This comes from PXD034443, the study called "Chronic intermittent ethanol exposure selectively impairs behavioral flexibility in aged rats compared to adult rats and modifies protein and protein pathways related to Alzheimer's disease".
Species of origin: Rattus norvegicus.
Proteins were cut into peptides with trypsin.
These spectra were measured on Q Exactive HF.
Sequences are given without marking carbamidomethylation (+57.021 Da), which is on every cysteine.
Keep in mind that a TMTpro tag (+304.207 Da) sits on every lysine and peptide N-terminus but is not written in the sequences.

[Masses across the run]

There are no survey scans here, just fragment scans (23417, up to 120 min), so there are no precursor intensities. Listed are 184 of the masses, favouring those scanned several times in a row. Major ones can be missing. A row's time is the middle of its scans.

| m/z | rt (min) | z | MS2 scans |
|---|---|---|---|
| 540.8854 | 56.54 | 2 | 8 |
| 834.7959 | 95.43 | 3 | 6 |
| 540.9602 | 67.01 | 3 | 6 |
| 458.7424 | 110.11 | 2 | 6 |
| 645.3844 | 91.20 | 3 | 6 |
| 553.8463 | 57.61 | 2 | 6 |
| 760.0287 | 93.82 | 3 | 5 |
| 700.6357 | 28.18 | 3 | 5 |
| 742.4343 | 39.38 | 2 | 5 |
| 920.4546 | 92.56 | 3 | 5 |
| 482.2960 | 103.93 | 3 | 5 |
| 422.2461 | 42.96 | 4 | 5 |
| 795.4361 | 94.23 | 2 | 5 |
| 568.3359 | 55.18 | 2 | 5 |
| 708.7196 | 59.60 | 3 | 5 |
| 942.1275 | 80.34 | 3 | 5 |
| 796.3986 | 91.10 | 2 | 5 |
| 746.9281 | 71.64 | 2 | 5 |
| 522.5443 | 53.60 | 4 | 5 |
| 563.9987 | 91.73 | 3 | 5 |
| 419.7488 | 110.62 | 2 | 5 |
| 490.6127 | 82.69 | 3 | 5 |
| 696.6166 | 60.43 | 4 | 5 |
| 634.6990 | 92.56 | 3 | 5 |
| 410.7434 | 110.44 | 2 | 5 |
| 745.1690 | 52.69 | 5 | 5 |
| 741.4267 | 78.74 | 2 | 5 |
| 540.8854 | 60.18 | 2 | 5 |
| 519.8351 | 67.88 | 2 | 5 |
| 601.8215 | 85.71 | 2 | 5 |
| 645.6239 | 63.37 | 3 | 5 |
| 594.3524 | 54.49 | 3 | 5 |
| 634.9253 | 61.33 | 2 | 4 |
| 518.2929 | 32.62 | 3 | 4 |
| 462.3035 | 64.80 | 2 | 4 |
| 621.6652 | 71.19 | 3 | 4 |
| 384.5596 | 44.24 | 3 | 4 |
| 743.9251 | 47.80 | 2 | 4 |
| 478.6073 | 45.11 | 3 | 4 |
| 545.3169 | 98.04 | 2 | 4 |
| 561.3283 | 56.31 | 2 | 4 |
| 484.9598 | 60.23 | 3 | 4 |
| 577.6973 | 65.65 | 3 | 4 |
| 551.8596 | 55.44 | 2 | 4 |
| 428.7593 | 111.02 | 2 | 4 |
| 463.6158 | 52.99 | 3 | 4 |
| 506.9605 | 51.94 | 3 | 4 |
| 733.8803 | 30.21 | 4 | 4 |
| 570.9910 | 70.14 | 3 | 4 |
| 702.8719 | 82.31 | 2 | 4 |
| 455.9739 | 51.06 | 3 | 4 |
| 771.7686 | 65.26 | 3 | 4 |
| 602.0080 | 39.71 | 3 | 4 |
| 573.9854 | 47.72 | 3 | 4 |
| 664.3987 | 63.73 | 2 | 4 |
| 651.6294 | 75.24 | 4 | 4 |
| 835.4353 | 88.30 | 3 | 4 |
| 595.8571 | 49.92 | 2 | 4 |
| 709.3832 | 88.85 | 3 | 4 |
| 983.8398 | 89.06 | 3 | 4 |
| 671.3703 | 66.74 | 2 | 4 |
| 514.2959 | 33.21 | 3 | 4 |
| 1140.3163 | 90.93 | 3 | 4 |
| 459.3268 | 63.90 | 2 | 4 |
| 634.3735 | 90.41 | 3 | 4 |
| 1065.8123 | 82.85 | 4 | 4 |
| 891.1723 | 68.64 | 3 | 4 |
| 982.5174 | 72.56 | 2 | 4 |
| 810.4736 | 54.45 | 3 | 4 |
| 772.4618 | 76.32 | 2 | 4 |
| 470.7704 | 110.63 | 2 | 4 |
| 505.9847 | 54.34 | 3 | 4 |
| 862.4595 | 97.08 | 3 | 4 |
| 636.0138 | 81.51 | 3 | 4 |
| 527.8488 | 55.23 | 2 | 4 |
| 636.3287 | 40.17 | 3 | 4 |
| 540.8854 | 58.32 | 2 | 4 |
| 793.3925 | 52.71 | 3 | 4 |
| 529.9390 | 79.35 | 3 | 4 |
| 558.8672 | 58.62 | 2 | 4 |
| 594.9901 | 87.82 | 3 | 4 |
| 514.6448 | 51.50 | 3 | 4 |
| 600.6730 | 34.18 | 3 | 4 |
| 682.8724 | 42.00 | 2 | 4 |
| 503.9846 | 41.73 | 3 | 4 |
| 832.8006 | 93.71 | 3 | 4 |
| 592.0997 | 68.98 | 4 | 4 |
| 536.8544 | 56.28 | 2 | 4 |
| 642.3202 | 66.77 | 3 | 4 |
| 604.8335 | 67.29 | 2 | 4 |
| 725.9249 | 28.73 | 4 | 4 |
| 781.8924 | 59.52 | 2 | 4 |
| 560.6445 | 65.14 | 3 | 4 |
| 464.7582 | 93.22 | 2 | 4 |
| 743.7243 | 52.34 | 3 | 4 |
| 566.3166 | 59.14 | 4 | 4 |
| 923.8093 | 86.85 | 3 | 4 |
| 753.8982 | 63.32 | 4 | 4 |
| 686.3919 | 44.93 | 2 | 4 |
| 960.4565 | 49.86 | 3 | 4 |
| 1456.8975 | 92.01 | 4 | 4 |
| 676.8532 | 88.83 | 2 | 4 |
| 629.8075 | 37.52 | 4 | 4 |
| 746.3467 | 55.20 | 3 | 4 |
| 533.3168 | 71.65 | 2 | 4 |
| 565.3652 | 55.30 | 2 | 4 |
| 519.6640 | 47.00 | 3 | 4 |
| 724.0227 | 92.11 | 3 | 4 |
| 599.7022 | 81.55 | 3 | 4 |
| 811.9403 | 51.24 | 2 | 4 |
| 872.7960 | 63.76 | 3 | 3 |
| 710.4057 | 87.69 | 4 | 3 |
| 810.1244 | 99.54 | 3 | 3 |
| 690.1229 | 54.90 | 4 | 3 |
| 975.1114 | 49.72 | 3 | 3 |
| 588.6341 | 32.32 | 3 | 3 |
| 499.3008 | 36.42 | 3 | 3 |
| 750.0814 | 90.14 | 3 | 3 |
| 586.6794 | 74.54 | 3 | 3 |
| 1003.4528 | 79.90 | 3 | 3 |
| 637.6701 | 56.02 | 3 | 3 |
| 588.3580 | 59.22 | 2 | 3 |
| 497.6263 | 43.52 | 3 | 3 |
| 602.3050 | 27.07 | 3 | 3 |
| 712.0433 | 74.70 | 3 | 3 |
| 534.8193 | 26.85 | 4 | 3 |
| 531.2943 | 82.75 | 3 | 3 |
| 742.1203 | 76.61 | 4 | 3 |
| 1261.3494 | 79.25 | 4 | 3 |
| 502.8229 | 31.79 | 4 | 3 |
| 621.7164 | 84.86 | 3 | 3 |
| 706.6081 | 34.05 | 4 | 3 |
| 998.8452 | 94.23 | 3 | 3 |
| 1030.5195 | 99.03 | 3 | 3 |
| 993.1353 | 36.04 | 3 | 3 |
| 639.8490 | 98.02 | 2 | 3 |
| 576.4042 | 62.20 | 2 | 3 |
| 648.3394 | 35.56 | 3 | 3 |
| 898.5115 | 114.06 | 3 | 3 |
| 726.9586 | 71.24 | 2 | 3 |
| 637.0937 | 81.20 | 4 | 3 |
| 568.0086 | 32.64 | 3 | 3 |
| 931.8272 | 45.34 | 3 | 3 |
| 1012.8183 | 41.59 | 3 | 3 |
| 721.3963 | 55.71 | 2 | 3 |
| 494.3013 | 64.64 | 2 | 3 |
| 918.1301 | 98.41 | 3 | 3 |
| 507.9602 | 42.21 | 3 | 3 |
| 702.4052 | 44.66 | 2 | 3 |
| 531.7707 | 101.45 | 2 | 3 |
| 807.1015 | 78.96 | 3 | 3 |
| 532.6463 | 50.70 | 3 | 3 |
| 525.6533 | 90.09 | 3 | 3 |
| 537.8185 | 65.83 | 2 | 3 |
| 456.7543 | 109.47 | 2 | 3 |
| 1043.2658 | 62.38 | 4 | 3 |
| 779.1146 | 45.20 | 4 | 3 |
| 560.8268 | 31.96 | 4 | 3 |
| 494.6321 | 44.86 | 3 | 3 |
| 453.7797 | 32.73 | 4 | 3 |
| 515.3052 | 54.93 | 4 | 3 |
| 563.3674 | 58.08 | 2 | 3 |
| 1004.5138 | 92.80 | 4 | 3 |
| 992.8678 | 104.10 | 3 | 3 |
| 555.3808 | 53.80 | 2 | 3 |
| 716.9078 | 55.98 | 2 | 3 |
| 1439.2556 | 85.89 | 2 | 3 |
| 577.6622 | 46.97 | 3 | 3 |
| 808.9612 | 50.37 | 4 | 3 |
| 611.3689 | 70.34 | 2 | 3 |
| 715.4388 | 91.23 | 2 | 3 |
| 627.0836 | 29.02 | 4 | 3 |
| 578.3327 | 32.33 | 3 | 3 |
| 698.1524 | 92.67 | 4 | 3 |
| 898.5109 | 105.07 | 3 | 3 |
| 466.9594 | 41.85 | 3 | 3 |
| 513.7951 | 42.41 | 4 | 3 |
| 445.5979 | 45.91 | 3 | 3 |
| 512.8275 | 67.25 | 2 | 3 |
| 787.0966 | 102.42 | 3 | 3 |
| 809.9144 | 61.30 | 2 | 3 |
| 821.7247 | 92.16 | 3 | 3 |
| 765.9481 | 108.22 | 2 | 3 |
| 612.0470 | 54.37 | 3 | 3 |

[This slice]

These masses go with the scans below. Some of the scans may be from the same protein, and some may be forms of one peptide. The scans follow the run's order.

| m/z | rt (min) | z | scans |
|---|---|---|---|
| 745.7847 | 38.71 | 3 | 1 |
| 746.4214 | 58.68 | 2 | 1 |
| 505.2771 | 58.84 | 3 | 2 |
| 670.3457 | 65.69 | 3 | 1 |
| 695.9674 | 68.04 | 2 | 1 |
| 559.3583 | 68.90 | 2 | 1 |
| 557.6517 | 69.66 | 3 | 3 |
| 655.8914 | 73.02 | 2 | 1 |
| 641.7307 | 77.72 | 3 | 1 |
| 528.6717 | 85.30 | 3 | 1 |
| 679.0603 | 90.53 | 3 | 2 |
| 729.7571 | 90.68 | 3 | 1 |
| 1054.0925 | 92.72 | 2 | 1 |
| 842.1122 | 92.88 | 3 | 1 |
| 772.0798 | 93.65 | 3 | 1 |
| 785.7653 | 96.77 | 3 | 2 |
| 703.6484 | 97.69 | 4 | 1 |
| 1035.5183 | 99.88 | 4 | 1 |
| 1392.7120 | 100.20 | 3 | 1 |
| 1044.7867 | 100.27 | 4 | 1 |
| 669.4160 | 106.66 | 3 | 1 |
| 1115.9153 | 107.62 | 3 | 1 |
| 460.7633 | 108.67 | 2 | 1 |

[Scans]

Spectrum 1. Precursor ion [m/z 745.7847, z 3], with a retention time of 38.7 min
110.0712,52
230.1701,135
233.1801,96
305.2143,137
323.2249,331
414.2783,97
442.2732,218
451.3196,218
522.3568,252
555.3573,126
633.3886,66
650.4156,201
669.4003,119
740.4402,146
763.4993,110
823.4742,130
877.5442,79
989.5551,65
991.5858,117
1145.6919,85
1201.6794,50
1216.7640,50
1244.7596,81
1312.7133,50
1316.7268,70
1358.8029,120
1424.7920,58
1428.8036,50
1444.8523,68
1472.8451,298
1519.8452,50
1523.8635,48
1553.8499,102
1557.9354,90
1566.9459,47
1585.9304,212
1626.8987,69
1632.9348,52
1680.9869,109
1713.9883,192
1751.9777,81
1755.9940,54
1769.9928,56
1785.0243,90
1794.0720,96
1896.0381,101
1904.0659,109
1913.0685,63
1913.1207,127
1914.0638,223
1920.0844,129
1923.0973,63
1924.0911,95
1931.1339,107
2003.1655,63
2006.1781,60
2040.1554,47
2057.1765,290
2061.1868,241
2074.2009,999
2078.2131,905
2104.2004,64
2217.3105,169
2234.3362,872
Interpreted peaks:
mz,ion
451.3196,y1 +K
1566.9459,y10
1680.9869,y12 +GG
1794.0720,y13 +L
442.2732,b1 +H
555.3573,b2 +L
669.4003,b4 +GG
740.4402,b5 +A
1785.0243,b13
633.3886,y7-NH3++
414.2783,a1
110.0712,immonium H
305.2143,whole tag
Leading candidate: HLGGAVNGGADVKK (90%)
Protein: Receptor-type tyrosine-protein phosphatase-like N (Ptprn, Q63259)

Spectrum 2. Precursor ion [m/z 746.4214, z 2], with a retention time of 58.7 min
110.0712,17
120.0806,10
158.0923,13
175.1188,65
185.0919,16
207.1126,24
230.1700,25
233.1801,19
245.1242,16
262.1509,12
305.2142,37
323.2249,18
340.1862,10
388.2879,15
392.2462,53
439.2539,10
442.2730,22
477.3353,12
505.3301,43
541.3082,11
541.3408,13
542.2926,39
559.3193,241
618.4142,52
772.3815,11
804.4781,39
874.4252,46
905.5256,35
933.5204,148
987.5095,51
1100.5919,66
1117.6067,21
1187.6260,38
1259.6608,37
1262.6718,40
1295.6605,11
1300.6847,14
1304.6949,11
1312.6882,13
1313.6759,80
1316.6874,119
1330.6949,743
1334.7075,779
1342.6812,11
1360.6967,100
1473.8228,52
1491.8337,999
Interpreted peaks:
mz,ion
175.1188,y1 +R
262.1509,y2 +S
559.3193,y5 +PSI
874.4252,y8 +EGE
987.5095,y9 +L
1100.5919,y10 +L
392.2462,b1 +S
505.3301,b2 +L
618.4142,b3 +L
804.4781,b5 +EG
933.5204,b6 +E
1117.6067,b8 +PS
158.0923,y1-NH3
245.1242,y2-NH3
541.3082,y5-H2O
542.2926,y5-NH3
477.3353,a2
905.5256,a6
1491.8337,parent
305.2142,whole tag
Leading candidate: SLLEGEPSISR (99%)
Protein: Metabotropic glycine receptor (Gpr158, D4A6L0)

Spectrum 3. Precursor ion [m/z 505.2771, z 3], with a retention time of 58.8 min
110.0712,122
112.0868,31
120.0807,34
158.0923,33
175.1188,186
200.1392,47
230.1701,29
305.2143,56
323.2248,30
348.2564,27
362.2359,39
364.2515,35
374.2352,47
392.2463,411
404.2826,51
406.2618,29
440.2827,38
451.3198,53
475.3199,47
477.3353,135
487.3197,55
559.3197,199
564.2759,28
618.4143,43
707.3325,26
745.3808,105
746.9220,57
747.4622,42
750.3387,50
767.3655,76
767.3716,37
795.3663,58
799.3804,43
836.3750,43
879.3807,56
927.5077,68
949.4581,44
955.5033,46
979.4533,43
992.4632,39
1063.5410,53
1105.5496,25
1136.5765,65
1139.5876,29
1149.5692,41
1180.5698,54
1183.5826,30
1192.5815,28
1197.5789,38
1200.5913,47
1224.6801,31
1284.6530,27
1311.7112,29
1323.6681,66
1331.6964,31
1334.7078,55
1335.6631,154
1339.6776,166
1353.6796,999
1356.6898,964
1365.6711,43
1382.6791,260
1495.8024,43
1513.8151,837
Compared with scan 2, this peptide measures about 21.98 Da heavier. Shared peaks include that scan's b1, b3, y1 and y5. Moved by the same mass: that scan's b6 to 955.5033, b8 to 1139.5876.
Interpreted peaks:
mz,ion
175.1188,y1 +R
559.3197,y5
767.3655,y7 +GE[Cation:Na]
392.2463,b1 +S
618.4143,b3 +LL
747.4622,b4 +E
955.5033,b6 +GE[Cation:Na]
1139.5876,b8 +PS
158.0923,y1-NH3
750.3387,y7-NH3
879.3807,y8-NH3
992.4632,y9-NH3
1105.5496,y10-NH3
487.3197,b2-H2O
364.2515,a1
477.3353,a2
927.5077,a6
1513.8151,parent
112.0868,immonium R-NH3
305.2143,whole tag
Leading candidate: SLLEGEPSISR, carrying a sodium ion in place of a proton (+21.982 Da) at an undetermined site (90%)
Protein: Metabotropic glycine receptor (Gpr158, D4A6L0)

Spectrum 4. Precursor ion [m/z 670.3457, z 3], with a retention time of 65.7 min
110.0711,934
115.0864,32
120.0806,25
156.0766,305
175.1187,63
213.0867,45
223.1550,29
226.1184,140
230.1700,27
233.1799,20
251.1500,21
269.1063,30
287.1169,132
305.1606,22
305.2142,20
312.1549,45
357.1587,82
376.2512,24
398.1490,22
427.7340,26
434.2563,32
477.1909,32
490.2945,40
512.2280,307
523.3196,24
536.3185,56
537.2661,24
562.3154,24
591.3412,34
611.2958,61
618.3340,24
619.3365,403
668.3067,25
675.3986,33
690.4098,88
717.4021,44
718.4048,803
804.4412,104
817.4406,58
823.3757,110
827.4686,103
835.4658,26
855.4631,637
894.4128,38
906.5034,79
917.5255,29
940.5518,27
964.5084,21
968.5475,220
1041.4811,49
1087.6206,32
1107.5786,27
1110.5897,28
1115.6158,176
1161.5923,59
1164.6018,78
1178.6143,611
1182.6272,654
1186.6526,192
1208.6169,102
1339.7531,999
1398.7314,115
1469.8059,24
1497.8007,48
Interpreted peaks:
mz,ion
156.0766,y1 +H
287.1169,y2 +M
512.2280,y4 +PQ
611.2958,y5 +V
823.3757,y7 +PD
894.4128,y8 +A
1041.4811,y9 +F
490.2945,b3 +GGA
619.3365,b4 +E
718.4048,b5 +V
855.4631,b6 +H
968.5475,b7 +I
1115.6158,b8 +F
1186.6526,b9 +A
1398.7314,b11 +PD
1497.8007,b12 +V
269.1063,y2-H2O
398.1490,y3-NH3
591.3412,a4
690.4098,a5
827.4686,a6
940.5518,a7
1087.6206,a8
1469.8059,a12
213.0867,internal-PD
223.1550,internal-HI-CO
226.1184,internal-PQ
251.1500,internal-HI
312.1549,internal-PDV
357.1587,internal-PQM
537.2661,internal-PDVPQ
668.3067,internal-PDVPQM
110.0711,immonium H
120.0806,immonium F
305.2142,whole tag
Leading candidate: GGAEVHIFAPDVPQMH (99%)
Protein: ES1 protein homolog, mitochondrial (P56571)

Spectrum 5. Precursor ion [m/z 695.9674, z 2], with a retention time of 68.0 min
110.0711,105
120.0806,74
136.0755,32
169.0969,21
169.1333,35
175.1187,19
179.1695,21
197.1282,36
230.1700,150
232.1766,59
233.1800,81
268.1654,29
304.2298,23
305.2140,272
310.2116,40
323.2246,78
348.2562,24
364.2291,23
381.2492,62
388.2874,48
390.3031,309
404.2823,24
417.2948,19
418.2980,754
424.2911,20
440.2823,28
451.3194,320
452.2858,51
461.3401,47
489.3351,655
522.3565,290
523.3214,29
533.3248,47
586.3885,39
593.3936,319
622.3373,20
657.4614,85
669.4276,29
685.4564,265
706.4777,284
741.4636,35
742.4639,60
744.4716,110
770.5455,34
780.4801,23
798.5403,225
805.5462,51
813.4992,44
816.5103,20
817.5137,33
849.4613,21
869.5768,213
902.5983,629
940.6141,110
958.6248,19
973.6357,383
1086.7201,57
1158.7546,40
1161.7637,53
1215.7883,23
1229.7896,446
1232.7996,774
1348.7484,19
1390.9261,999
Interpreted peaks:
mz,ion
451.3194,y1 +K
522.3565,y2 +A
593.3936,y3 +A
706.4777,y4 +L
805.5462,y5 +V
902.5983,y6 +P
973.6357,y7 +A
418.2980,b1 +I
489.3351,b2 +A
586.3885,b3 +P
685.4564,b4 +V
798.5403,b5 +L
869.5768,b6 +A
940.6141,b7 +A
390.3031,a1
461.3401,a2
657.4614,a4
770.5455,a5
1390.9261,parent
169.0969,internal-AP
169.1333,internal-PV-CO
197.1282,internal-PV
268.1654,internal-APV
310.2116,internal-PVL
381.2492,internal-APVL
452.2858,internal-PVLAA
305.2140,whole tag
Leading candidate: IAPVLAAK (99%)
Protein: ES1 protein homolog, mitochondrial (P56571)

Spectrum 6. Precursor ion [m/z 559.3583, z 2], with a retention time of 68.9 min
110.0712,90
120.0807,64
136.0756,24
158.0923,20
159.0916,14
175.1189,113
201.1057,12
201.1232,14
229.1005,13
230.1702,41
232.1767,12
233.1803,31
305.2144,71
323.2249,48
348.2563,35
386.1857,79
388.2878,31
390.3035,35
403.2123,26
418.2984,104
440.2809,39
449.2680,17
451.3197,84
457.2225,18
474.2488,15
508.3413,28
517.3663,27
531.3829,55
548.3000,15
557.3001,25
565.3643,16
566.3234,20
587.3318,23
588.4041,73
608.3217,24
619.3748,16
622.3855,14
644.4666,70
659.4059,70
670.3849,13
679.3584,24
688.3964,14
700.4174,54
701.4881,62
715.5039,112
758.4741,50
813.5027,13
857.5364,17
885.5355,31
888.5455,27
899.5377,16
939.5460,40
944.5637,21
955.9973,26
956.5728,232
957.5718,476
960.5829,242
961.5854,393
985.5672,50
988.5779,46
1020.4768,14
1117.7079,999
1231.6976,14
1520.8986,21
Interpreted peaks:
mz,ion
175.1189,y1 +R
403.2123,y3 +PM
474.2488,y4 +A
587.3318,y5 +L
700.4174,y6 +I
418.2984,b1 +I
531.3829,b2 +I
644.4666,b3 +L
715.5039,b4 +A
158.0923,y1-NH3
386.1857,y3-NH3
457.2225,y4-NH3
390.3035,a1
1117.7079,parent
305.2144,whole tag
Leading candidate: IILAPMR (98%)
Protein: ATP-binding cassette sub-family C member 8 (Abcc8, Q09429)

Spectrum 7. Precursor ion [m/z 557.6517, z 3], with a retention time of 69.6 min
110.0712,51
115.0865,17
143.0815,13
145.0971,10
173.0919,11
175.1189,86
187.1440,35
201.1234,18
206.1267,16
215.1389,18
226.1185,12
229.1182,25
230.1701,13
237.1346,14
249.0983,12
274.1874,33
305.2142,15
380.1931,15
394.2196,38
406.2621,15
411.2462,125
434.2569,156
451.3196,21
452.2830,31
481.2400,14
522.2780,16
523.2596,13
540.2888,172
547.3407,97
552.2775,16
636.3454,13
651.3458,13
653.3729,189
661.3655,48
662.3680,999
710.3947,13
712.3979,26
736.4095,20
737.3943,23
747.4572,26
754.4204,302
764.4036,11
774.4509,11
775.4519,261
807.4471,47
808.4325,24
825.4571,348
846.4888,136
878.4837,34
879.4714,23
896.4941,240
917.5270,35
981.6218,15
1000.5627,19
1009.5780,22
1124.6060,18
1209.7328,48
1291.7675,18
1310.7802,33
Interpreted peaks:
mz,ion
175.1189,y1 +R
274.1874,y2 +V
411.2462,y3 +H
206.1267,y3++
540.2888,y4 +E
653.3729,y5 +L
754.4204,y6 +T
825.4571,y7 +A
896.4941,y8 +A
1009.5780,y9 +I
1124.6060,y10 +D
434.2569,b1 +E
547.3407,b2 +I
662.3680,b3 +D
775.4519,b4 +I
846.4888,b5 +A
917.5270,b6 +A
394.2196,y3-NH3
522.2780,y4-H2O
523.2596,y4-NH3
636.3454,y5-NH3
736.4095,y6-H2O
737.3943,y6-NH3
807.4471,y7-H2O
808.4325,y7-NH3
878.4837,y8-H2O
879.4714,y8-NH3
1000.5627,b7-H2O
406.2621,a1
747.4572,a4
115.0865,internal-AA-CO
143.0815,internal-AA
145.0971,internal-AT-CO
173.0919,internal-AT
187.1440,internal-TL-CO
201.1234,internal-ID-CO
215.1389,internal-TL
229.1182,internal-ID
237.1346,internal-HV
380.1931,internal-LEH
481.2400,internal-TLEH
110.0712,immonium H
305.2142,whole tag
Leading candidate: EIDIAATLEHVR (99%)
Protein: Receptor-type tyrosine-protein phosphatase-like N (Ptprn, Q63259)

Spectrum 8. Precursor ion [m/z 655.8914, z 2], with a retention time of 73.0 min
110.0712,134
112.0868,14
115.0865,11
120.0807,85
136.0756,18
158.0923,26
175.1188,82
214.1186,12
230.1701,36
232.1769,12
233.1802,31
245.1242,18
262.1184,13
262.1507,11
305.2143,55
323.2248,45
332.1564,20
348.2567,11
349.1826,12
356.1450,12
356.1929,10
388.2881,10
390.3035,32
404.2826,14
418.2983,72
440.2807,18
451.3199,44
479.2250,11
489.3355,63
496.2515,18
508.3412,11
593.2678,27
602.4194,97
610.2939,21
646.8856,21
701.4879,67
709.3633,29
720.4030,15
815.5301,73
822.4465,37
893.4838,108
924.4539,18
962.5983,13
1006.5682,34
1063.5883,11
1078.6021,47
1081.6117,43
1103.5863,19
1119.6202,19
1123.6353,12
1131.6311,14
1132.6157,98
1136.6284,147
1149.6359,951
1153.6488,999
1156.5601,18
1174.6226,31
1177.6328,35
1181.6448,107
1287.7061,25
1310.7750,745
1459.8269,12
Interpreted peaks:
mz,ion
175.1188,y1 +R
262.1507,y2 +S
349.1826,y3 +S
496.2515,y4 +F
610.2939,y5 +N
709.3633,y6 +V
822.4465,y7 +L
893.4838,y8 +A
418.2983,b1 +L
489.3355,b2 +A
602.4194,b3 +L
701.4879,b4 +V
815.5301,b5 +N
962.5983,b6 +F
158.0923,y1-NH3
245.1242,y2-NH3
332.1564,y3-NH3
479.2250,y4-NH3
593.2678,y5-NH3
390.3035,a1
646.8856,parent-H2O++
1310.7750,parent
112.0868,immonium R-NH3
120.0807,immonium F
305.2143,whole tag
Leading candidate: LALVNFSSR (99%)
Protein: Glutamyl-tRNA(Gln) amidotransferase subunit C, mitochondrial (Gatc, D3ZY68)

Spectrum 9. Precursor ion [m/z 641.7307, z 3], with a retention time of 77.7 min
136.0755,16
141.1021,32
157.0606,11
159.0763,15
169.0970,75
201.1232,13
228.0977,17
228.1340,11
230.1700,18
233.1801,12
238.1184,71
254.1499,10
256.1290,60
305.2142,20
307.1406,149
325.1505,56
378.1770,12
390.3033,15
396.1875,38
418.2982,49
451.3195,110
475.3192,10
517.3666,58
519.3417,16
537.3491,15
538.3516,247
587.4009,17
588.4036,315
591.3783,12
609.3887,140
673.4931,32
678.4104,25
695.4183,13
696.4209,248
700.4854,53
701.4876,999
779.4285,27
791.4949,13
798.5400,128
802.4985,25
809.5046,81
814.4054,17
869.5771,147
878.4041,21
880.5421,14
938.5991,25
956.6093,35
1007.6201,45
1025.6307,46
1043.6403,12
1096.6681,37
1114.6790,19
Interpreted peaks:
mz,ion
451.3195,y1 +K
538.3516,y2 +S
609.3887,y3 +A
696.4209,y4 +S
809.5046,y5 +L
880.5421,y6 +A
418.2982,b1 +I
517.3666,b2 +V
588.4036,b3 +A
701.4876,b4 +L
798.5400,b5 +P
869.5771,b6 +A
956.6093,b7 +S
1043.6403,b8 +S
1114.6790,b9 +A
591.3783,y3-H2O
678.4104,y4-H2O
791.4949,y5-H2O
938.5991,b7-H2O
1025.6307,b8-H2O
1096.6681,b9-H2O
390.3033,a1
673.4931,a4
141.1021,internal-PA-CO
159.0763,internal-AS
169.0970,internal-PA
201.1232,internal-LS
238.1184,internal-PAS-H2O
256.1290,internal-PAS
305.2142,whole tag
Leading candidate: IVALPASSALSASK (99%)
Protein: Metabotropic glycine receptor (Gpr158, D4A6L0)

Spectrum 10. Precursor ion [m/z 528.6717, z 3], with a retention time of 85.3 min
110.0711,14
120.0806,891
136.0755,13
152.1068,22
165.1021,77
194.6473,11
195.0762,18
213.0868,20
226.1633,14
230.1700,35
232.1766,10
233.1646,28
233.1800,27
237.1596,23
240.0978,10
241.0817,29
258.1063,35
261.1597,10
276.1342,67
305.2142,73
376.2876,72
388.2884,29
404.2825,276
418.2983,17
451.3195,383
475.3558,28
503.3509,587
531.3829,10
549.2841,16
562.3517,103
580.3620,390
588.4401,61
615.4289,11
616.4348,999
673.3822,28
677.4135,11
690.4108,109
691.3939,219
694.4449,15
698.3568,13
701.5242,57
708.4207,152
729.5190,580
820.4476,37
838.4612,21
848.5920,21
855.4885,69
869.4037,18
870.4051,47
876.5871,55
Interpreted peaks:
mz,ion
451.3195,y1 +K
226.1633,y1++
580.3620,y2 +E
708.4207,y3 +Q
855.4885,y4 +F
404.2825,b1 +V
503.3509,b2 +V
616.4348,b3 +L
729.5190,b4 +L
876.5871,b5 +F
562.3517,y2-H2O
690.4108,y3-H2O
691.3939,y3-NH3
838.4612,y4-NH3
376.2876,a1
475.3558,a2
588.4401,a3
701.5242,a4
848.5920,a5
233.1646,internal-LF-CO
240.0978,internal-QE-H2O
258.1063,internal-QE
261.1597,internal-LF
276.1342,internal-FQ
120.0806,immonium F
305.2142,whole tag
Leading candidate: VVLLFQEK (99%)
Protein: Similar to human chromosome 17 open reading frame 75 (C10h17orf75, D3ZEJ9)

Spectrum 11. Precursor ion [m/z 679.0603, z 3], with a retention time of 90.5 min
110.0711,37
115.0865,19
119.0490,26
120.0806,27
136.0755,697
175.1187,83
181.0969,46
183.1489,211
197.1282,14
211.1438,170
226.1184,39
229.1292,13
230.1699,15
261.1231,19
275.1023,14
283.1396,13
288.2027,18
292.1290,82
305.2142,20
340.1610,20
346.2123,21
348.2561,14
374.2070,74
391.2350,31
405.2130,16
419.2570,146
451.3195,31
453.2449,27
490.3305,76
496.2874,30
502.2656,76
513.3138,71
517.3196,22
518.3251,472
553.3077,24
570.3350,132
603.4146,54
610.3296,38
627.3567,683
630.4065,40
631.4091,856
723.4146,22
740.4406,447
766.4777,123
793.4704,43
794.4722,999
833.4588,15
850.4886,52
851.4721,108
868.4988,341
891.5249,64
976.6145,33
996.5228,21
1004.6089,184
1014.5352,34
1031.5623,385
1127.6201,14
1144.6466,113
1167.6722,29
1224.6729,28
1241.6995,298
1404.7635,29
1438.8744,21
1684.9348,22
Interpreted peaks:
mz,ion
175.1187,y1 +R
288.2027,y2 +L
513.3138,y4 +PQ
570.3350,y5 +G
627.3567,y6 +G
740.4406,y7 +L
868.4988,y8 +Q
1031.5623,y9 +Y
1144.6466,y10 +L
1241.6995,y11 +P
1404.7635,y12 +Y
419.2570,b1 +N
518.3251,b2 +V
631.4091,b3 +L
794.4722,b4 +Y
891.5249,b5 +P
1004.6089,b6 +L
1167.6722,b7 +Y
496.2874,y4-NH3
553.3077,y5-NH3
610.3296,y6-NH3
723.4146,y7-NH3
851.4721,y8-NH3
1014.5352,y9-NH3
1127.6201,y10-NH3
1224.6729,y11-NH3
490.3305,a2
603.4146,a3
766.4777,a4
976.6145,a6
183.1489,internal-PL-CO
211.1438,internal-PL
226.1184,internal-PQ
261.1231,internal-YP
283.1396,internal-GPQ
292.1290,internal-YQ
340.1610,internal-GGPQ
374.2070,internal-LYP
405.2130,internal-LYQ
502.2656,internal-PLYQ
136.0755,immonium Y
305.2142,whole tag
Leading candidate: NVLYPLYQLGGPQLR (99%)
Protein: Large ribosomal subunit protein uL23m (Mrpl23, Q63750)

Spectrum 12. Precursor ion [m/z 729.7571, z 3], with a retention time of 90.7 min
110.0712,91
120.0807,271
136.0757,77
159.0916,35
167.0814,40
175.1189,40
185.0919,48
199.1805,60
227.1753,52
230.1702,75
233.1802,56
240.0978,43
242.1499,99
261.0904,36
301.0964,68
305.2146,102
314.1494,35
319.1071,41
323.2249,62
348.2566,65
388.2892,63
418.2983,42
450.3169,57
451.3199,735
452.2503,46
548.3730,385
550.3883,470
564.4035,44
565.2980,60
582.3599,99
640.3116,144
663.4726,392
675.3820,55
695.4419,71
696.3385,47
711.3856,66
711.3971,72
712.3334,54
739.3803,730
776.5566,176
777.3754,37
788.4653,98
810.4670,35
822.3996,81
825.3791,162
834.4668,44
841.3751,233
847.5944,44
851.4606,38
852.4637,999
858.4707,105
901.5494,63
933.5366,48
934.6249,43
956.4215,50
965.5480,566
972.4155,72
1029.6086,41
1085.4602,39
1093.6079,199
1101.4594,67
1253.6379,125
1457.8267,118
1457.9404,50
Interpreted peaks:
mz,ion
451.3199,y1 +K
550.3883,y2 +V
663.4726,y3 +L
776.5566,y4 +I
847.5944,y5 +A
934.6249,y6 +S
452.2503,b1 +M[Oxidation]
640.3116,b3 +MG
739.3803,b4 +V
852.4637,b5 +L
965.5480,b6 +L
1093.6079,b7 +Q
1253.6379,b8 +C
675.3820,b4-CH4SO
788.4653,b5-CH4SO
901.5494,b6-CH4SO
1029.6086,b7-CH4SO
711.3856,a4
199.1805,internal-LL-CO
227.1753,internal-LL
242.1499,internal-LQ
301.0964,internal-CSA-H2O
319.1071,internal-CSA
305.2146,whole tag
Leading candidate: M[Oxidation]MGVLLQCSAILVK (95%)
Protein: Glutamate decarboxylase 1 (Gad1, P18088)

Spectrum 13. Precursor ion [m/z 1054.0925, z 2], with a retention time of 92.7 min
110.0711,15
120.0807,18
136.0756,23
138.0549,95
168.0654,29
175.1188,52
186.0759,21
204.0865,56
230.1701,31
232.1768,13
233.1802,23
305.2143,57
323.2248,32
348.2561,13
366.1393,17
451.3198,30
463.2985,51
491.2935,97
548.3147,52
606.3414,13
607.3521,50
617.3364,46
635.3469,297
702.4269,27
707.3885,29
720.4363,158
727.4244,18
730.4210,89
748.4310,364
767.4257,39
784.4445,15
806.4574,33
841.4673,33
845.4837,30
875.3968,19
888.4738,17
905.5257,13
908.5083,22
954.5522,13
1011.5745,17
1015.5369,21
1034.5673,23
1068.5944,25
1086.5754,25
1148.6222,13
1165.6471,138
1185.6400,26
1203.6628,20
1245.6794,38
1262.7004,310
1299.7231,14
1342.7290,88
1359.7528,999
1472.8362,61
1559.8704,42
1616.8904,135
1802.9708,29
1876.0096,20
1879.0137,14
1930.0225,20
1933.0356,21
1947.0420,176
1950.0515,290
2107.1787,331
Interpreted peaks:
mz,ion
175.1188,y1 +R
727.4244,y6
784.4445,y7 +G
841.4673,y8 +G
954.5522,y9 +L
1011.5745,y10 +G
1068.5944,y11 +G
1165.6471,y12 +P
1262.7004,y13 +P
1359.7528,y14 +P
1472.8362,y15 +L
1559.8704,y16 +S
1616.8904,y17 +G
491.2935,b1 +W
548.3147,b2 +G
635.3469,b3 +S
748.4310,b4 +L
845.4837,b5 +P
767.4257,y7-NH3
1148.6222,y12-NH3
1245.6794,y13-NH3
1342.7290,y14-NH3
617.3364,b3-H2O
730.4210,b4-H2O
463.2985,a1
607.3521,a3
720.4363,a4
2107.1787,parent
305.2143,whole tag
Leading candidate: WGSLPPPGGLGGPWVAVR (99%)
Protein: Probable N-acetyltransferase 14 (Nat14, A6KNQ5)

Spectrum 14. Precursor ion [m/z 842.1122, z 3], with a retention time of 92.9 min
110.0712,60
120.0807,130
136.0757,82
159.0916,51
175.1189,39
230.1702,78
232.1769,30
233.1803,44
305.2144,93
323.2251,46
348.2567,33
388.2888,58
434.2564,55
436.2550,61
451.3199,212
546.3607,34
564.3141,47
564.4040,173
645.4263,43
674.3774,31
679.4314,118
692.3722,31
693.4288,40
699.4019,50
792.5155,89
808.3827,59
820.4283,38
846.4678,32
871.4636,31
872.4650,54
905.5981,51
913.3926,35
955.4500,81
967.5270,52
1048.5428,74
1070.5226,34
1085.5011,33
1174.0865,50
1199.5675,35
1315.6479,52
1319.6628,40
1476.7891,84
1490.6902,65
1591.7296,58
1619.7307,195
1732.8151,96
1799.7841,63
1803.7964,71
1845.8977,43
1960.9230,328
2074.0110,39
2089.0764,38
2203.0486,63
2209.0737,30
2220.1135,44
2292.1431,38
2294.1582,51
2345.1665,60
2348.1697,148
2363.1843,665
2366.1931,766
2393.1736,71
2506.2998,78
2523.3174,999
Interpreted peaks:
mz,ion
451.3199,y1 +K
564.4040,y2 +I
679.4314,y3 +D
792.5155,y4 +L
905.5981,y5 +L
1476.7891,y9
2089.0764,y14
436.2550,b1 +M
564.3141,b2 +Q
692.3722,b3 +Q
820.4283,b4 +Q
1048.5428,b6 +LD
1199.5675,b7 +E[Cation:Na]
1490.6902,b9 +YQ
1619.7307,b10 +E
1732.8151,b11 +L
1845.8977,b12 +L
1960.9230,b13 +D
2074.0110,b14 +I
1591.7296,a10
136.0757,immonium Y
305.2144,whole tag
Leading candidate: MQQQLDEYQELLDIK with a sodium ion in place of a proton (+21.982 Da) (unlocalised) (90%)
Protein: Prelamin-A/C (Lmna, P48679)

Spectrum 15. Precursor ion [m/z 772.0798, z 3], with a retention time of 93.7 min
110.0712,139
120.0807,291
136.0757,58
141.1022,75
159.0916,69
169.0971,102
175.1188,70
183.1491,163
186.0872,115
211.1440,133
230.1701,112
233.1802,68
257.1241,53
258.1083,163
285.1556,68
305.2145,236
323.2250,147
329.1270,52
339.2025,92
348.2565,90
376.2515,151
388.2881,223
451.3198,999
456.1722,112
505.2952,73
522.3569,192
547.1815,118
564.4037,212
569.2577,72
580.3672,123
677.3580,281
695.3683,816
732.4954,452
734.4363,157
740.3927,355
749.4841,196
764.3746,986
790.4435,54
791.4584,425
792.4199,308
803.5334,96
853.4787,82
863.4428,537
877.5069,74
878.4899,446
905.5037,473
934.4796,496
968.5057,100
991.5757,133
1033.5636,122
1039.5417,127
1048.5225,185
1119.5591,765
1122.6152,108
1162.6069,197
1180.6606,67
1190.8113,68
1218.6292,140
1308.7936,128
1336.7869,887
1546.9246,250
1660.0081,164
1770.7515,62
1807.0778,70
Interpreted peaks:
mz,ion
451.3198,y1 +K
580.3672,y2 +E
740.3927,y3 +C
853.4787,y4 +I
968.5057,y5 +D
1039.5417,y6 +A
695.3683,b4
792.4199,b5 +P
905.5037,b6 +I
1033.5636,b7 +Q
1162.6069,b8 +E
677.3580,b4-H2O
877.5069,a6
339.2025,internal-PIQ
120.0807,immonium F
305.2145,whole tag
Leading candidate: GAFDPIQEIADICEK (98%)
Protein: Glutamate decarboxylase 1 (Gad1, P18088)

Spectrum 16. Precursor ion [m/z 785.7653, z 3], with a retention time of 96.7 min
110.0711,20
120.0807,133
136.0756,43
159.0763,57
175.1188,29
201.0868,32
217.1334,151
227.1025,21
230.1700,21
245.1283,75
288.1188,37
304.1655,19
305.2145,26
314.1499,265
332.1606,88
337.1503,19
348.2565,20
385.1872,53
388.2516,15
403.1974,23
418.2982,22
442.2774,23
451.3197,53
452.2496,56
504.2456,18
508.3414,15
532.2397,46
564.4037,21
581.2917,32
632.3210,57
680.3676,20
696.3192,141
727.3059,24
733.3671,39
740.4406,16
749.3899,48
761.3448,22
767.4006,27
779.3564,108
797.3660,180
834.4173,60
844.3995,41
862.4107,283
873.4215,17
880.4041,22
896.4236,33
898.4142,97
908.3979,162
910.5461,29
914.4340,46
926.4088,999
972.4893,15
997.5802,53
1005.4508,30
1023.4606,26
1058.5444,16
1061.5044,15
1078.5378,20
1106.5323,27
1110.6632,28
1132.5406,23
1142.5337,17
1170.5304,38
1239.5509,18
Interpreted peaks:
mz,ion
175.1188,y1 +R
442.2774,y4 +PVA
740.4406,y7 +NLA
910.5461,y9 +GL
997.5802,y10 +S
1110.6632,y11 +I
680.3676,b3 +NFN
767.4006,b4 +S
914.4340,b5 +M[Oxidation]
1061.5044,b6 +F
1132.5406,b7 +A
749.3899,b4-H2O
896.4236,b5-H2O
120.0807,immonium F
305.2145,whole tag
Leading candidate: NFNSM[Oxidation]FAIISGLNLAPVAR (90%)
Protein: Rap guanine nucleotide exchange factor 2 (Rapgef2, F1M386)

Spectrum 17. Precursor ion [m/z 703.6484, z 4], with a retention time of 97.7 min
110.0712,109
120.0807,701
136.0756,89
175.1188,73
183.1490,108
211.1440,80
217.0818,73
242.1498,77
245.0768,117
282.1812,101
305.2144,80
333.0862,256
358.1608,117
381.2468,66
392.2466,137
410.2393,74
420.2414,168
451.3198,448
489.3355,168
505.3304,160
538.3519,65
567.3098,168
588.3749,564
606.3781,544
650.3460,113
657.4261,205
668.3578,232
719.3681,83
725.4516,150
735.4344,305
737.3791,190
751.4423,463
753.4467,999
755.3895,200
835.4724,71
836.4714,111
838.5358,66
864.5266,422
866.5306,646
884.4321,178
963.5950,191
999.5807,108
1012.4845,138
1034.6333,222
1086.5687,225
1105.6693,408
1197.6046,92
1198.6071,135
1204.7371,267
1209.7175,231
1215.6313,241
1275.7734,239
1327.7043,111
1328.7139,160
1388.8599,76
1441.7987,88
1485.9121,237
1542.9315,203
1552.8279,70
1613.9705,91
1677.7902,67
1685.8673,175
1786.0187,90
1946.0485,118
Interpreted peaks:
mz,ion
451.3198,y1 +K
588.3749,y2 +H
751.4423,y3 +Y
864.5266,y4 +L
963.5950,y5 +V
1034.6333,y6 +A
1105.6693,y7 +A
1204.7371,y8 +V
1275.7734,y9 +A
1388.8599,y10 +L
1485.9121,y11 +P
1542.9315,y12 +G
1613.9705,y13 +A
1786.0187,y15 +GD
1946.0485,y16 +C
392.2466,b1 +S
505.3304,b2 +I
606.3781,b3 +T
753.4467,b4 +F
866.5306,b5 +L
1198.6071,b8 +CGD
735.4344,b4-H2O
725.4516,a4
838.5358,a5
183.1490,internal-PL-CO
211.1440,internal-PL
242.1498,internal-AVA
282.1812,internal-PLA
333.0862,internal-CGD
381.2468,internal-PLAV
110.0712,immonium H
120.0807,immonium F
136.0756,immonium Y
305.2144,whole tag
Leading candidate: SITFLCGDAGPLAVAAVLYHK (99%)
Protein: Glutathione S-transferase LANCL1 (Lancl1, Q9QX69)
Apparently also in the isolation window: DFTSEQIDEILQNHTEIVFAR [z=4] - y1 175.1188, b2 567.3098, b3 668.3578, b4 755.3895, y7 835.4724, b5 884.4321, b6 1012.4845, y9 1086.5687, y11 1327.7043

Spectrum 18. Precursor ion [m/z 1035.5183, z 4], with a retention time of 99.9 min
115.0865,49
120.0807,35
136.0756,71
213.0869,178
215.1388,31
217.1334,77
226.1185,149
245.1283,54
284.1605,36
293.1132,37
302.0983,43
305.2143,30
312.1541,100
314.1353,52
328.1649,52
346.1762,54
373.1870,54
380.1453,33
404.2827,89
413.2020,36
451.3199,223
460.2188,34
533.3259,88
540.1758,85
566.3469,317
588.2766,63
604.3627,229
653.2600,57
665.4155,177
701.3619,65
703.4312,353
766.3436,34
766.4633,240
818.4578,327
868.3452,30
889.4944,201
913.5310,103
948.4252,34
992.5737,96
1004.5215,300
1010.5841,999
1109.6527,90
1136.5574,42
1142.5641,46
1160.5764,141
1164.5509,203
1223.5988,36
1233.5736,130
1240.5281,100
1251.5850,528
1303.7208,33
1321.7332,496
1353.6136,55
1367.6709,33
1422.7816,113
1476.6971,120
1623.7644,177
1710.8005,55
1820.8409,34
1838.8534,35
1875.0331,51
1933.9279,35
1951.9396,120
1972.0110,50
Interpreted peaks:
mz,ion
451.3199,y1 +K
566.3469,y2 +D
665.4155,y3 +V
766.4633,y4 +T
913.5310,y5 +F
1010.5841,y6 +P
1109.6527,y7 +V
1321.7332,y9 +PD
1422.7816,y10 +T
404.2827,b1 +V
533.3259,b2 +E
604.3627,b3 +A
703.4312,b4 +V
818.4578,b5 +D
889.4944,b6 +A
1004.5215,b7 +D
1164.5509,b8 +C
1251.5850,b9 +S
1476.6971,b11 +PQ
1623.7644,b12 +F
1710.8005,b13 +S
1838.8534,b14 +Q
1951.9396,b15 +I
992.5737,y6-H2O
1303.7208,y9-H2O
1233.5736,b9-H2O
1820.8409,b14-H2O
1933.9279,b15-H2O
1136.5574,a8
213.0869,internal-PD
215.1388,internal-LT
217.1334,internal-PF-CO
226.1185,internal-PQ
245.1283,internal-PF
293.1132,internal-YE
302.0983,internal-DAD
312.1541,internal-PDV
314.1353,internal-TPD
328.1649,internal-PFT-H2O
346.1762,internal-PFT
373.1870,internal-PQF
380.1453,internal-SYE
413.2020,internal-TPDV
460.2188,internal-SPQF
540.1758,internal-CSYE
588.2766,internal-PQFSQ
701.3619,internal-PQFSQI
120.0807,immonium F
136.0756,immonium Y
305.2143,whole tag
Leading candidate: VEAVDADCSPQFSQICSYEILTPDVPFTVDK (99%)
Protein: Calsyntenin-1 (Clstn1, Q6Q0N0)

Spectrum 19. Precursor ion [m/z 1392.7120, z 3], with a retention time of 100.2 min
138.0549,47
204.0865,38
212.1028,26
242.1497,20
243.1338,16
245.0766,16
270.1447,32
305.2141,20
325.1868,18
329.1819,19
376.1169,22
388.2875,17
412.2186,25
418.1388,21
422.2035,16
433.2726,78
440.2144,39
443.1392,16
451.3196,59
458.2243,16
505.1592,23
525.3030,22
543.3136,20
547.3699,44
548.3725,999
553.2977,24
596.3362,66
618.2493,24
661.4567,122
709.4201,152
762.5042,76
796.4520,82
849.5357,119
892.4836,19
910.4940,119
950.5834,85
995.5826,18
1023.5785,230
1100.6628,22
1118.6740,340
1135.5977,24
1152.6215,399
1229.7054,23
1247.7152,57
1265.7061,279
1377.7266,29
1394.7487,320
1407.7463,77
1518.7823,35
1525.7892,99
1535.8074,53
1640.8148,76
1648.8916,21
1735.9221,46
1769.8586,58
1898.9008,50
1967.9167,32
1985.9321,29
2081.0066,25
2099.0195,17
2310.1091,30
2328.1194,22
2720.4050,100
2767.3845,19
Interpreted peaks:
mz,ion
451.3196,y1 +K
548.3725,y2 +P
661.4567,y3 +L
762.5042,y4 +T
849.5357,y5 +S
950.5834,y6 +T
1118.6740,y8 +PA
1247.7152,y9 +E
1407.7463,y10 +C
1535.8074,y11 +Q
1648.8916,y12 +L
1735.9221,y13 +S
433.2726,b1 +Q
596.3362,b2 +Y
709.4201,b3 +L
796.4520,b4 +S
910.4940,b5 +N
1023.5785,b6 +L
1152.6215,b7 +E
1265.7061,b8 +L
1394.7487,b9 +E
1525.7892,b10 +M
1640.8148,b11 +D
1769.8586,b12 +E
1898.9008,b13 +E
1985.9321,b14 +S
2099.0195,b15 +L
2328.1194,b17 +QT
1100.6628,y8-H2O
1229.7054,y9-H2O
1518.7823,y11-NH3
892.4836,b5-H2O
1135.5977,b7-NH3
1377.7266,b9-NH3
1967.9167,b14-H2O
2081.0066,b15-H2O
2310.1091,b17-H2O
995.5826,a6
242.1497,internal-LQ
243.1338,internal-LE
245.0766,internal-DE
270.1447,internal-PAT
329.1819,internal-SLQ
376.1169,internal-EMD
418.1388,internal-QCE
458.2243,internal-ESLQ
505.1592,internal-EMDE
305.2141,whole tag
Leading candidate: QYLSNLELEMDEESLQTLSLQCEPATSTLPK (99%)
Protein: Rap guanine nucleotide exchange factor 2 (Rapgef2, F1M386)

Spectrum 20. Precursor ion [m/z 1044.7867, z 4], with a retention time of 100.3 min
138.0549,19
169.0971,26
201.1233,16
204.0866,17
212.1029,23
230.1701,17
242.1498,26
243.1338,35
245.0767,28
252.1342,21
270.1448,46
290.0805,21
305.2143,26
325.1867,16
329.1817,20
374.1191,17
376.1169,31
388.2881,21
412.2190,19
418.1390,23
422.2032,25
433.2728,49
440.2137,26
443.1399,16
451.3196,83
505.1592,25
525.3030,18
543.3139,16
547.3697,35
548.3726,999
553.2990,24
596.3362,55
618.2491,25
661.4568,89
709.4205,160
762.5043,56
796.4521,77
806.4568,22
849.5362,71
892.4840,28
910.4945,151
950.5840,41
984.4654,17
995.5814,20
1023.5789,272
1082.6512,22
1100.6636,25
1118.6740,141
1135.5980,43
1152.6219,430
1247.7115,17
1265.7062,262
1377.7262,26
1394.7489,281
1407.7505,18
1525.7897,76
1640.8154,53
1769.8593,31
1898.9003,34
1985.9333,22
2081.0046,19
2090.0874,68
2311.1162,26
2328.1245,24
The same neutral mass as scan 19, in a different charge state and at about the same time. The peaks in common include that scan's y2, y3, y4, y5, y6, y8, y9 and y10.
Interpreted peaks:
mz,ion
451.3196,y1 +K
548.3726,y2 +P
661.4568,y3 +L
762.5043,y4 +T
849.5362,y5 +S
950.5840,y6 +T
1118.6740,y8 +PA
1247.7115,y9 +E
1407.7505,y10 +C
433.2728,b1 +Q
596.3362,b2 +Y
709.4205,b3 +L
796.4521,b4 +S
910.4945,b5 +N
1023.5789,b6 +L
1152.6219,b7 +E
1265.7062,b8 +L
1394.7489,b9 +E
1525.7897,b10 +M
1640.8154,b11 +D
1769.8593,b12 +E
1898.9003,b13 +E
1985.9333,b14 +S
2328.1245,b17 +LQT
1100.6636,y8-H2O
892.4840,b5-H2O
1135.5980,b7-NH3
1377.7262,b9-NH3
2081.0046,b15-H2O
2311.1162,b17-NH3
995.5814,a6
169.0971,internal-PA
201.1233,internal-LS
242.1498,internal-LQ
243.1338,internal-LE
245.0767,internal-DE
252.1342,internal-PAT-H2O
270.1448,internal-PAT
290.0805,internal-CE
329.1817,internal-SLQ
374.1191,internal-DEE
376.1169,internal-EMD
418.1390,internal-QCE
505.1592,internal-EMDE
305.2143,whole tag
Leading candidate: QYLSNLELEMDEESLQTLSLQCEPATSTLPK (99%)
Protein: Rap guanine nucleotide exchange factor 2 (Rapgef2, F1M386)

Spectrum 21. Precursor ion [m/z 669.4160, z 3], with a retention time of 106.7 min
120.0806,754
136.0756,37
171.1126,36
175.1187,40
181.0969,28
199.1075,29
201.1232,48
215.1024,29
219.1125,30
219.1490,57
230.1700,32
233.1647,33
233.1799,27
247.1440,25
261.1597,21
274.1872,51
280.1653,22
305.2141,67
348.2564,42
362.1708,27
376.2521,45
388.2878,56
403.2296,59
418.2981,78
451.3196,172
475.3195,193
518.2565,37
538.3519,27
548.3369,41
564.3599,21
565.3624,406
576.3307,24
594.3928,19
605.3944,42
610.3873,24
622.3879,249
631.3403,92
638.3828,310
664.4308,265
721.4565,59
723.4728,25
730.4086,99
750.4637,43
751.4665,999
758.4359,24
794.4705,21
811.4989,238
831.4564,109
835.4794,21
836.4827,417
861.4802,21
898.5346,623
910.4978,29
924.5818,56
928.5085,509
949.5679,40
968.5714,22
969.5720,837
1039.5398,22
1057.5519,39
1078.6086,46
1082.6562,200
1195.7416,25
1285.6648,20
Interpreted peaks:
mz,ion
451.3196,y1 +K
565.3624,y2 +N
664.4308,y3 +V
811.4989,y4 +F
924.5818,y5 +L
418.2981,b1 +I
475.3195,b2 +G
638.3828,b3 +Y
751.4665,b4 +I
898.5346,b5 +F
969.5720,b6 +A
1082.6562,b7 +L
1195.7416,b8 +L
548.3369,y2-NH3
794.4705,y4-NH3
610.3873,a3
723.4728,a4
219.1125,internal-FA
219.1490,internal-FV-CO
233.1647,internal-IF-CO
247.1440,internal-FV
261.1597,internal-IF
120.0806,immonium F
136.0756,immonium Y
305.2141,whole tag
Leading candidate: IGYIFALLFVNK (99%)
Protein: Glutathione S-transferase LANCL1 (Lancl1, Q9QX69)
Apparently also in the isolation window: AVFVDLEPTVIDEVR [z=3] - y1 175.1187, y2 274.1872, y3 403.2296, y4 518.2565, b3 622.3879, y5 631.3403, b4 721.4565, y6 730.4086, y7 831.4564, b5 836.4827, y8 928.5085, b6 949.5679, y9 1057.5519, b7 1078.6086, y11 1285.6648

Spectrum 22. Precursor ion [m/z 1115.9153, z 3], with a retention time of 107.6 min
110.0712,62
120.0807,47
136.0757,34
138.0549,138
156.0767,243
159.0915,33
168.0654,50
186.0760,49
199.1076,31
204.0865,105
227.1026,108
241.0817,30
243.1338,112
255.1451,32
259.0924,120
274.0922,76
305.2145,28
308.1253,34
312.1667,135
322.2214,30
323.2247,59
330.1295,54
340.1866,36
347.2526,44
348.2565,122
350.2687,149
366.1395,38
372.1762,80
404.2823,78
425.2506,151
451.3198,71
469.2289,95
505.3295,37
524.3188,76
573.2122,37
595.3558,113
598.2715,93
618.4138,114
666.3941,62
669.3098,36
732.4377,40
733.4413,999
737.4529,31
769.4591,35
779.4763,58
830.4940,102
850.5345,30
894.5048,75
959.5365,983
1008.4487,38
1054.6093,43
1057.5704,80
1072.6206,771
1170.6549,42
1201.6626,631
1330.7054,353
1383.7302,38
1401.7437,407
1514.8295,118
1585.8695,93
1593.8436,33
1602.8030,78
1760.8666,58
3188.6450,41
Interpreted peaks:
mz,ion
156.0767,y1 +H
255.1451,y2 +V
312.1667,y3 +G
425.2506,y4 +L
524.3188,y5 +V
595.3558,y6 +A
666.3941,y7 +A
779.4763,y8 +L
894.5048,y9 +D
1057.5704,y10 +Y
1170.6549,y11 +L
1602.8030,y15
1760.8666,y17 +SA
404.2823,b1 +V
505.3295,b2 +T
618.4138,b3 +L
733.4413,b4 +D
830.4940,b5 +P
959.5365,b6 +E
1072.6206,b7 +L
1201.6626,b8 +E
1330.7054,b9 +E
1401.7437,b10 +A
1514.8295,b11 +L
1585.8695,b12 +A
1054.6093,b7-H2O
1383.7302,b10-H2O
199.1076,internal-PE-CO
227.1026,internal-PE
241.0817,internal-EE-H2O
243.1338,internal-EL
259.0924,internal-EE
330.1295,internal-EEA
340.1866,internal-PEL
372.1762,internal-ELE
469.2289,internal-PELE
598.2715,internal-PELEE
669.3098,internal-PELEEA
110.0712,immonium H
136.0757,immonium Y
305.2145,whole tag
Leading candidate: VTLDPELEEALASASDTELYDLAAVLGVH (99%)
Protein: Tropomodulin-2 (Tmod2, P70566)

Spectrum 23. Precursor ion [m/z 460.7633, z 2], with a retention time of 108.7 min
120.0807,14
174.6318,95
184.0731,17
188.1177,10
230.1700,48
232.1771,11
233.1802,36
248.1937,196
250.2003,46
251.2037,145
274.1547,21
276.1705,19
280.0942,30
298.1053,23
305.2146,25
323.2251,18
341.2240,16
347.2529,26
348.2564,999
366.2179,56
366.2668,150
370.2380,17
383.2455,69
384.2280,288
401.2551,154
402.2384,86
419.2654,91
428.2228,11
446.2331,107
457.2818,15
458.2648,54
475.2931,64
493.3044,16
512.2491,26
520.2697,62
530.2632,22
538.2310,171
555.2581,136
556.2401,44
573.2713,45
Interpreted peaks: none made
Leading candidate: no peptide assigned

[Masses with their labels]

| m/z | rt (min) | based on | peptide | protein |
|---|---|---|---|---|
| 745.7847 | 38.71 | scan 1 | HLGGAVNGGADVKK | Ptprn |
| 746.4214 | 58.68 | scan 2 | SLLEGEPSISR | Gpr158 |
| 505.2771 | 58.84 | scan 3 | SLLEGEPSISR with a sodium ion in place of a proton (+21.982 Da); the site is not settled | Gpr158 |
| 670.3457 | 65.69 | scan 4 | GGAEVHIFAPDVPQMH | ES1 protein homolog, mitochondrial (P56571) |
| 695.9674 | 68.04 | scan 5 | IAPVLAAK | ES1 protein homolog, mitochondrial (P56571) |
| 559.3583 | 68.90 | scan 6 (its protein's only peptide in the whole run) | IILAPMR | Abcc8 (rests on one peptide) |
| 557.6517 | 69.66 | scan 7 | EIDIAATLEHVR | Ptprn |
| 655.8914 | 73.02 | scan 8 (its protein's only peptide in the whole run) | LALVNFSSR | Gatc (rests on one peptide) |
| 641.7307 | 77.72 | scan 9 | IVALPASSALSASK | Gpr158 |
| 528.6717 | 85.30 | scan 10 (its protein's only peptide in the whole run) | VVLLFQEK | C10h17orf75 (rests on one peptide) |
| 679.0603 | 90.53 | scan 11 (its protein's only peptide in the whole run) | NVLYPLYQLGGPQLR | Mrpl23 (rests on one peptide) |
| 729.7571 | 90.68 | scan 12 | M[Oxidation]MGVLLQCSAILVK | Gad1 |
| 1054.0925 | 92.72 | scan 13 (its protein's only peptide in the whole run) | WGSLPPPGGLGGPWVAVR | Nat14 (rests on one peptide) |
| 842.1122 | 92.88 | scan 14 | MQQQLDEYQELLDIK with a sodium ion in place of a proton (+21.982 Da) (unlocalised) | Lmna |
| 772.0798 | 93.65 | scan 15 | GAFDPIQEIADICEK | Gad1 |
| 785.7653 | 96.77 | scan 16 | NFNSM[Oxidation]FAIISGLNLAPVAR | Rapgef2 |
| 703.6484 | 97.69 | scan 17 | SITFLCGDAGPLAVAAVLYHK | Lancl1 |
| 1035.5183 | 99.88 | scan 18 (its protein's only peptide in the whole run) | VEAVDADCSPQFSQICSYEILTPDVPFTVDK | Clstn1 (rests on one peptide) |
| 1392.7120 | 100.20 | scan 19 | QYLSNLELEMDEESLQTLSLQCEPATSTLPK | Rapgef2 |
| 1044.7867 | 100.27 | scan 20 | QYLSNLELEMDEESLQTLSLQCEPATSTLPK | Rapgef2 |
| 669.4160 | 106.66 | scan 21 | IGYIFALLFVNK | Lancl1 |
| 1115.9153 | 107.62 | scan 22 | VTLDPELEEALASASDTELYDLAAVLGVH | Tmod2 |
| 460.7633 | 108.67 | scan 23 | unlabelled | - |

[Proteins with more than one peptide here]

- Scans 1 and 7: 2 peptides of Receptor-type tyrosine-protein phosphatase-like N (Ptprn, Q63259). These scans cover residues 377-390 and 939-950 of its 983 residues.
- Scans 2, 3 and 9: 2 peptides of Metabotropic glycine receptor (Gpr158, D4A6L0). These scans cover residues 163-173 and 1183-1196 of its 1202 residues.
- Scans 4 and 5: 2 peptides of ES1 protein homolog, mitochondrial (P56571). These scans cover residues 71-86 and 176-183 of its 266 residues.
- Scans 12 and 15: 2 peptides of Glutamate decarboxylase 1 (Gad1, P18088). These scans cover residues 350-364 and 405-418 of its 593 residues.
- Scans 16, 19 and 20: 2 peptides of Rap guanine nucleotide exchange factor 2 (Rapgef2, F1M386). These scans cover residues 803-821 and 979-1009 of its 1496 residues.
- Scans 17 and 21: 2 peptides of Glutathione S-transferase LANCL1 (Lancl1, Q9QX69). These scans cover residues 103-123 and 156-167 of its 399 residues.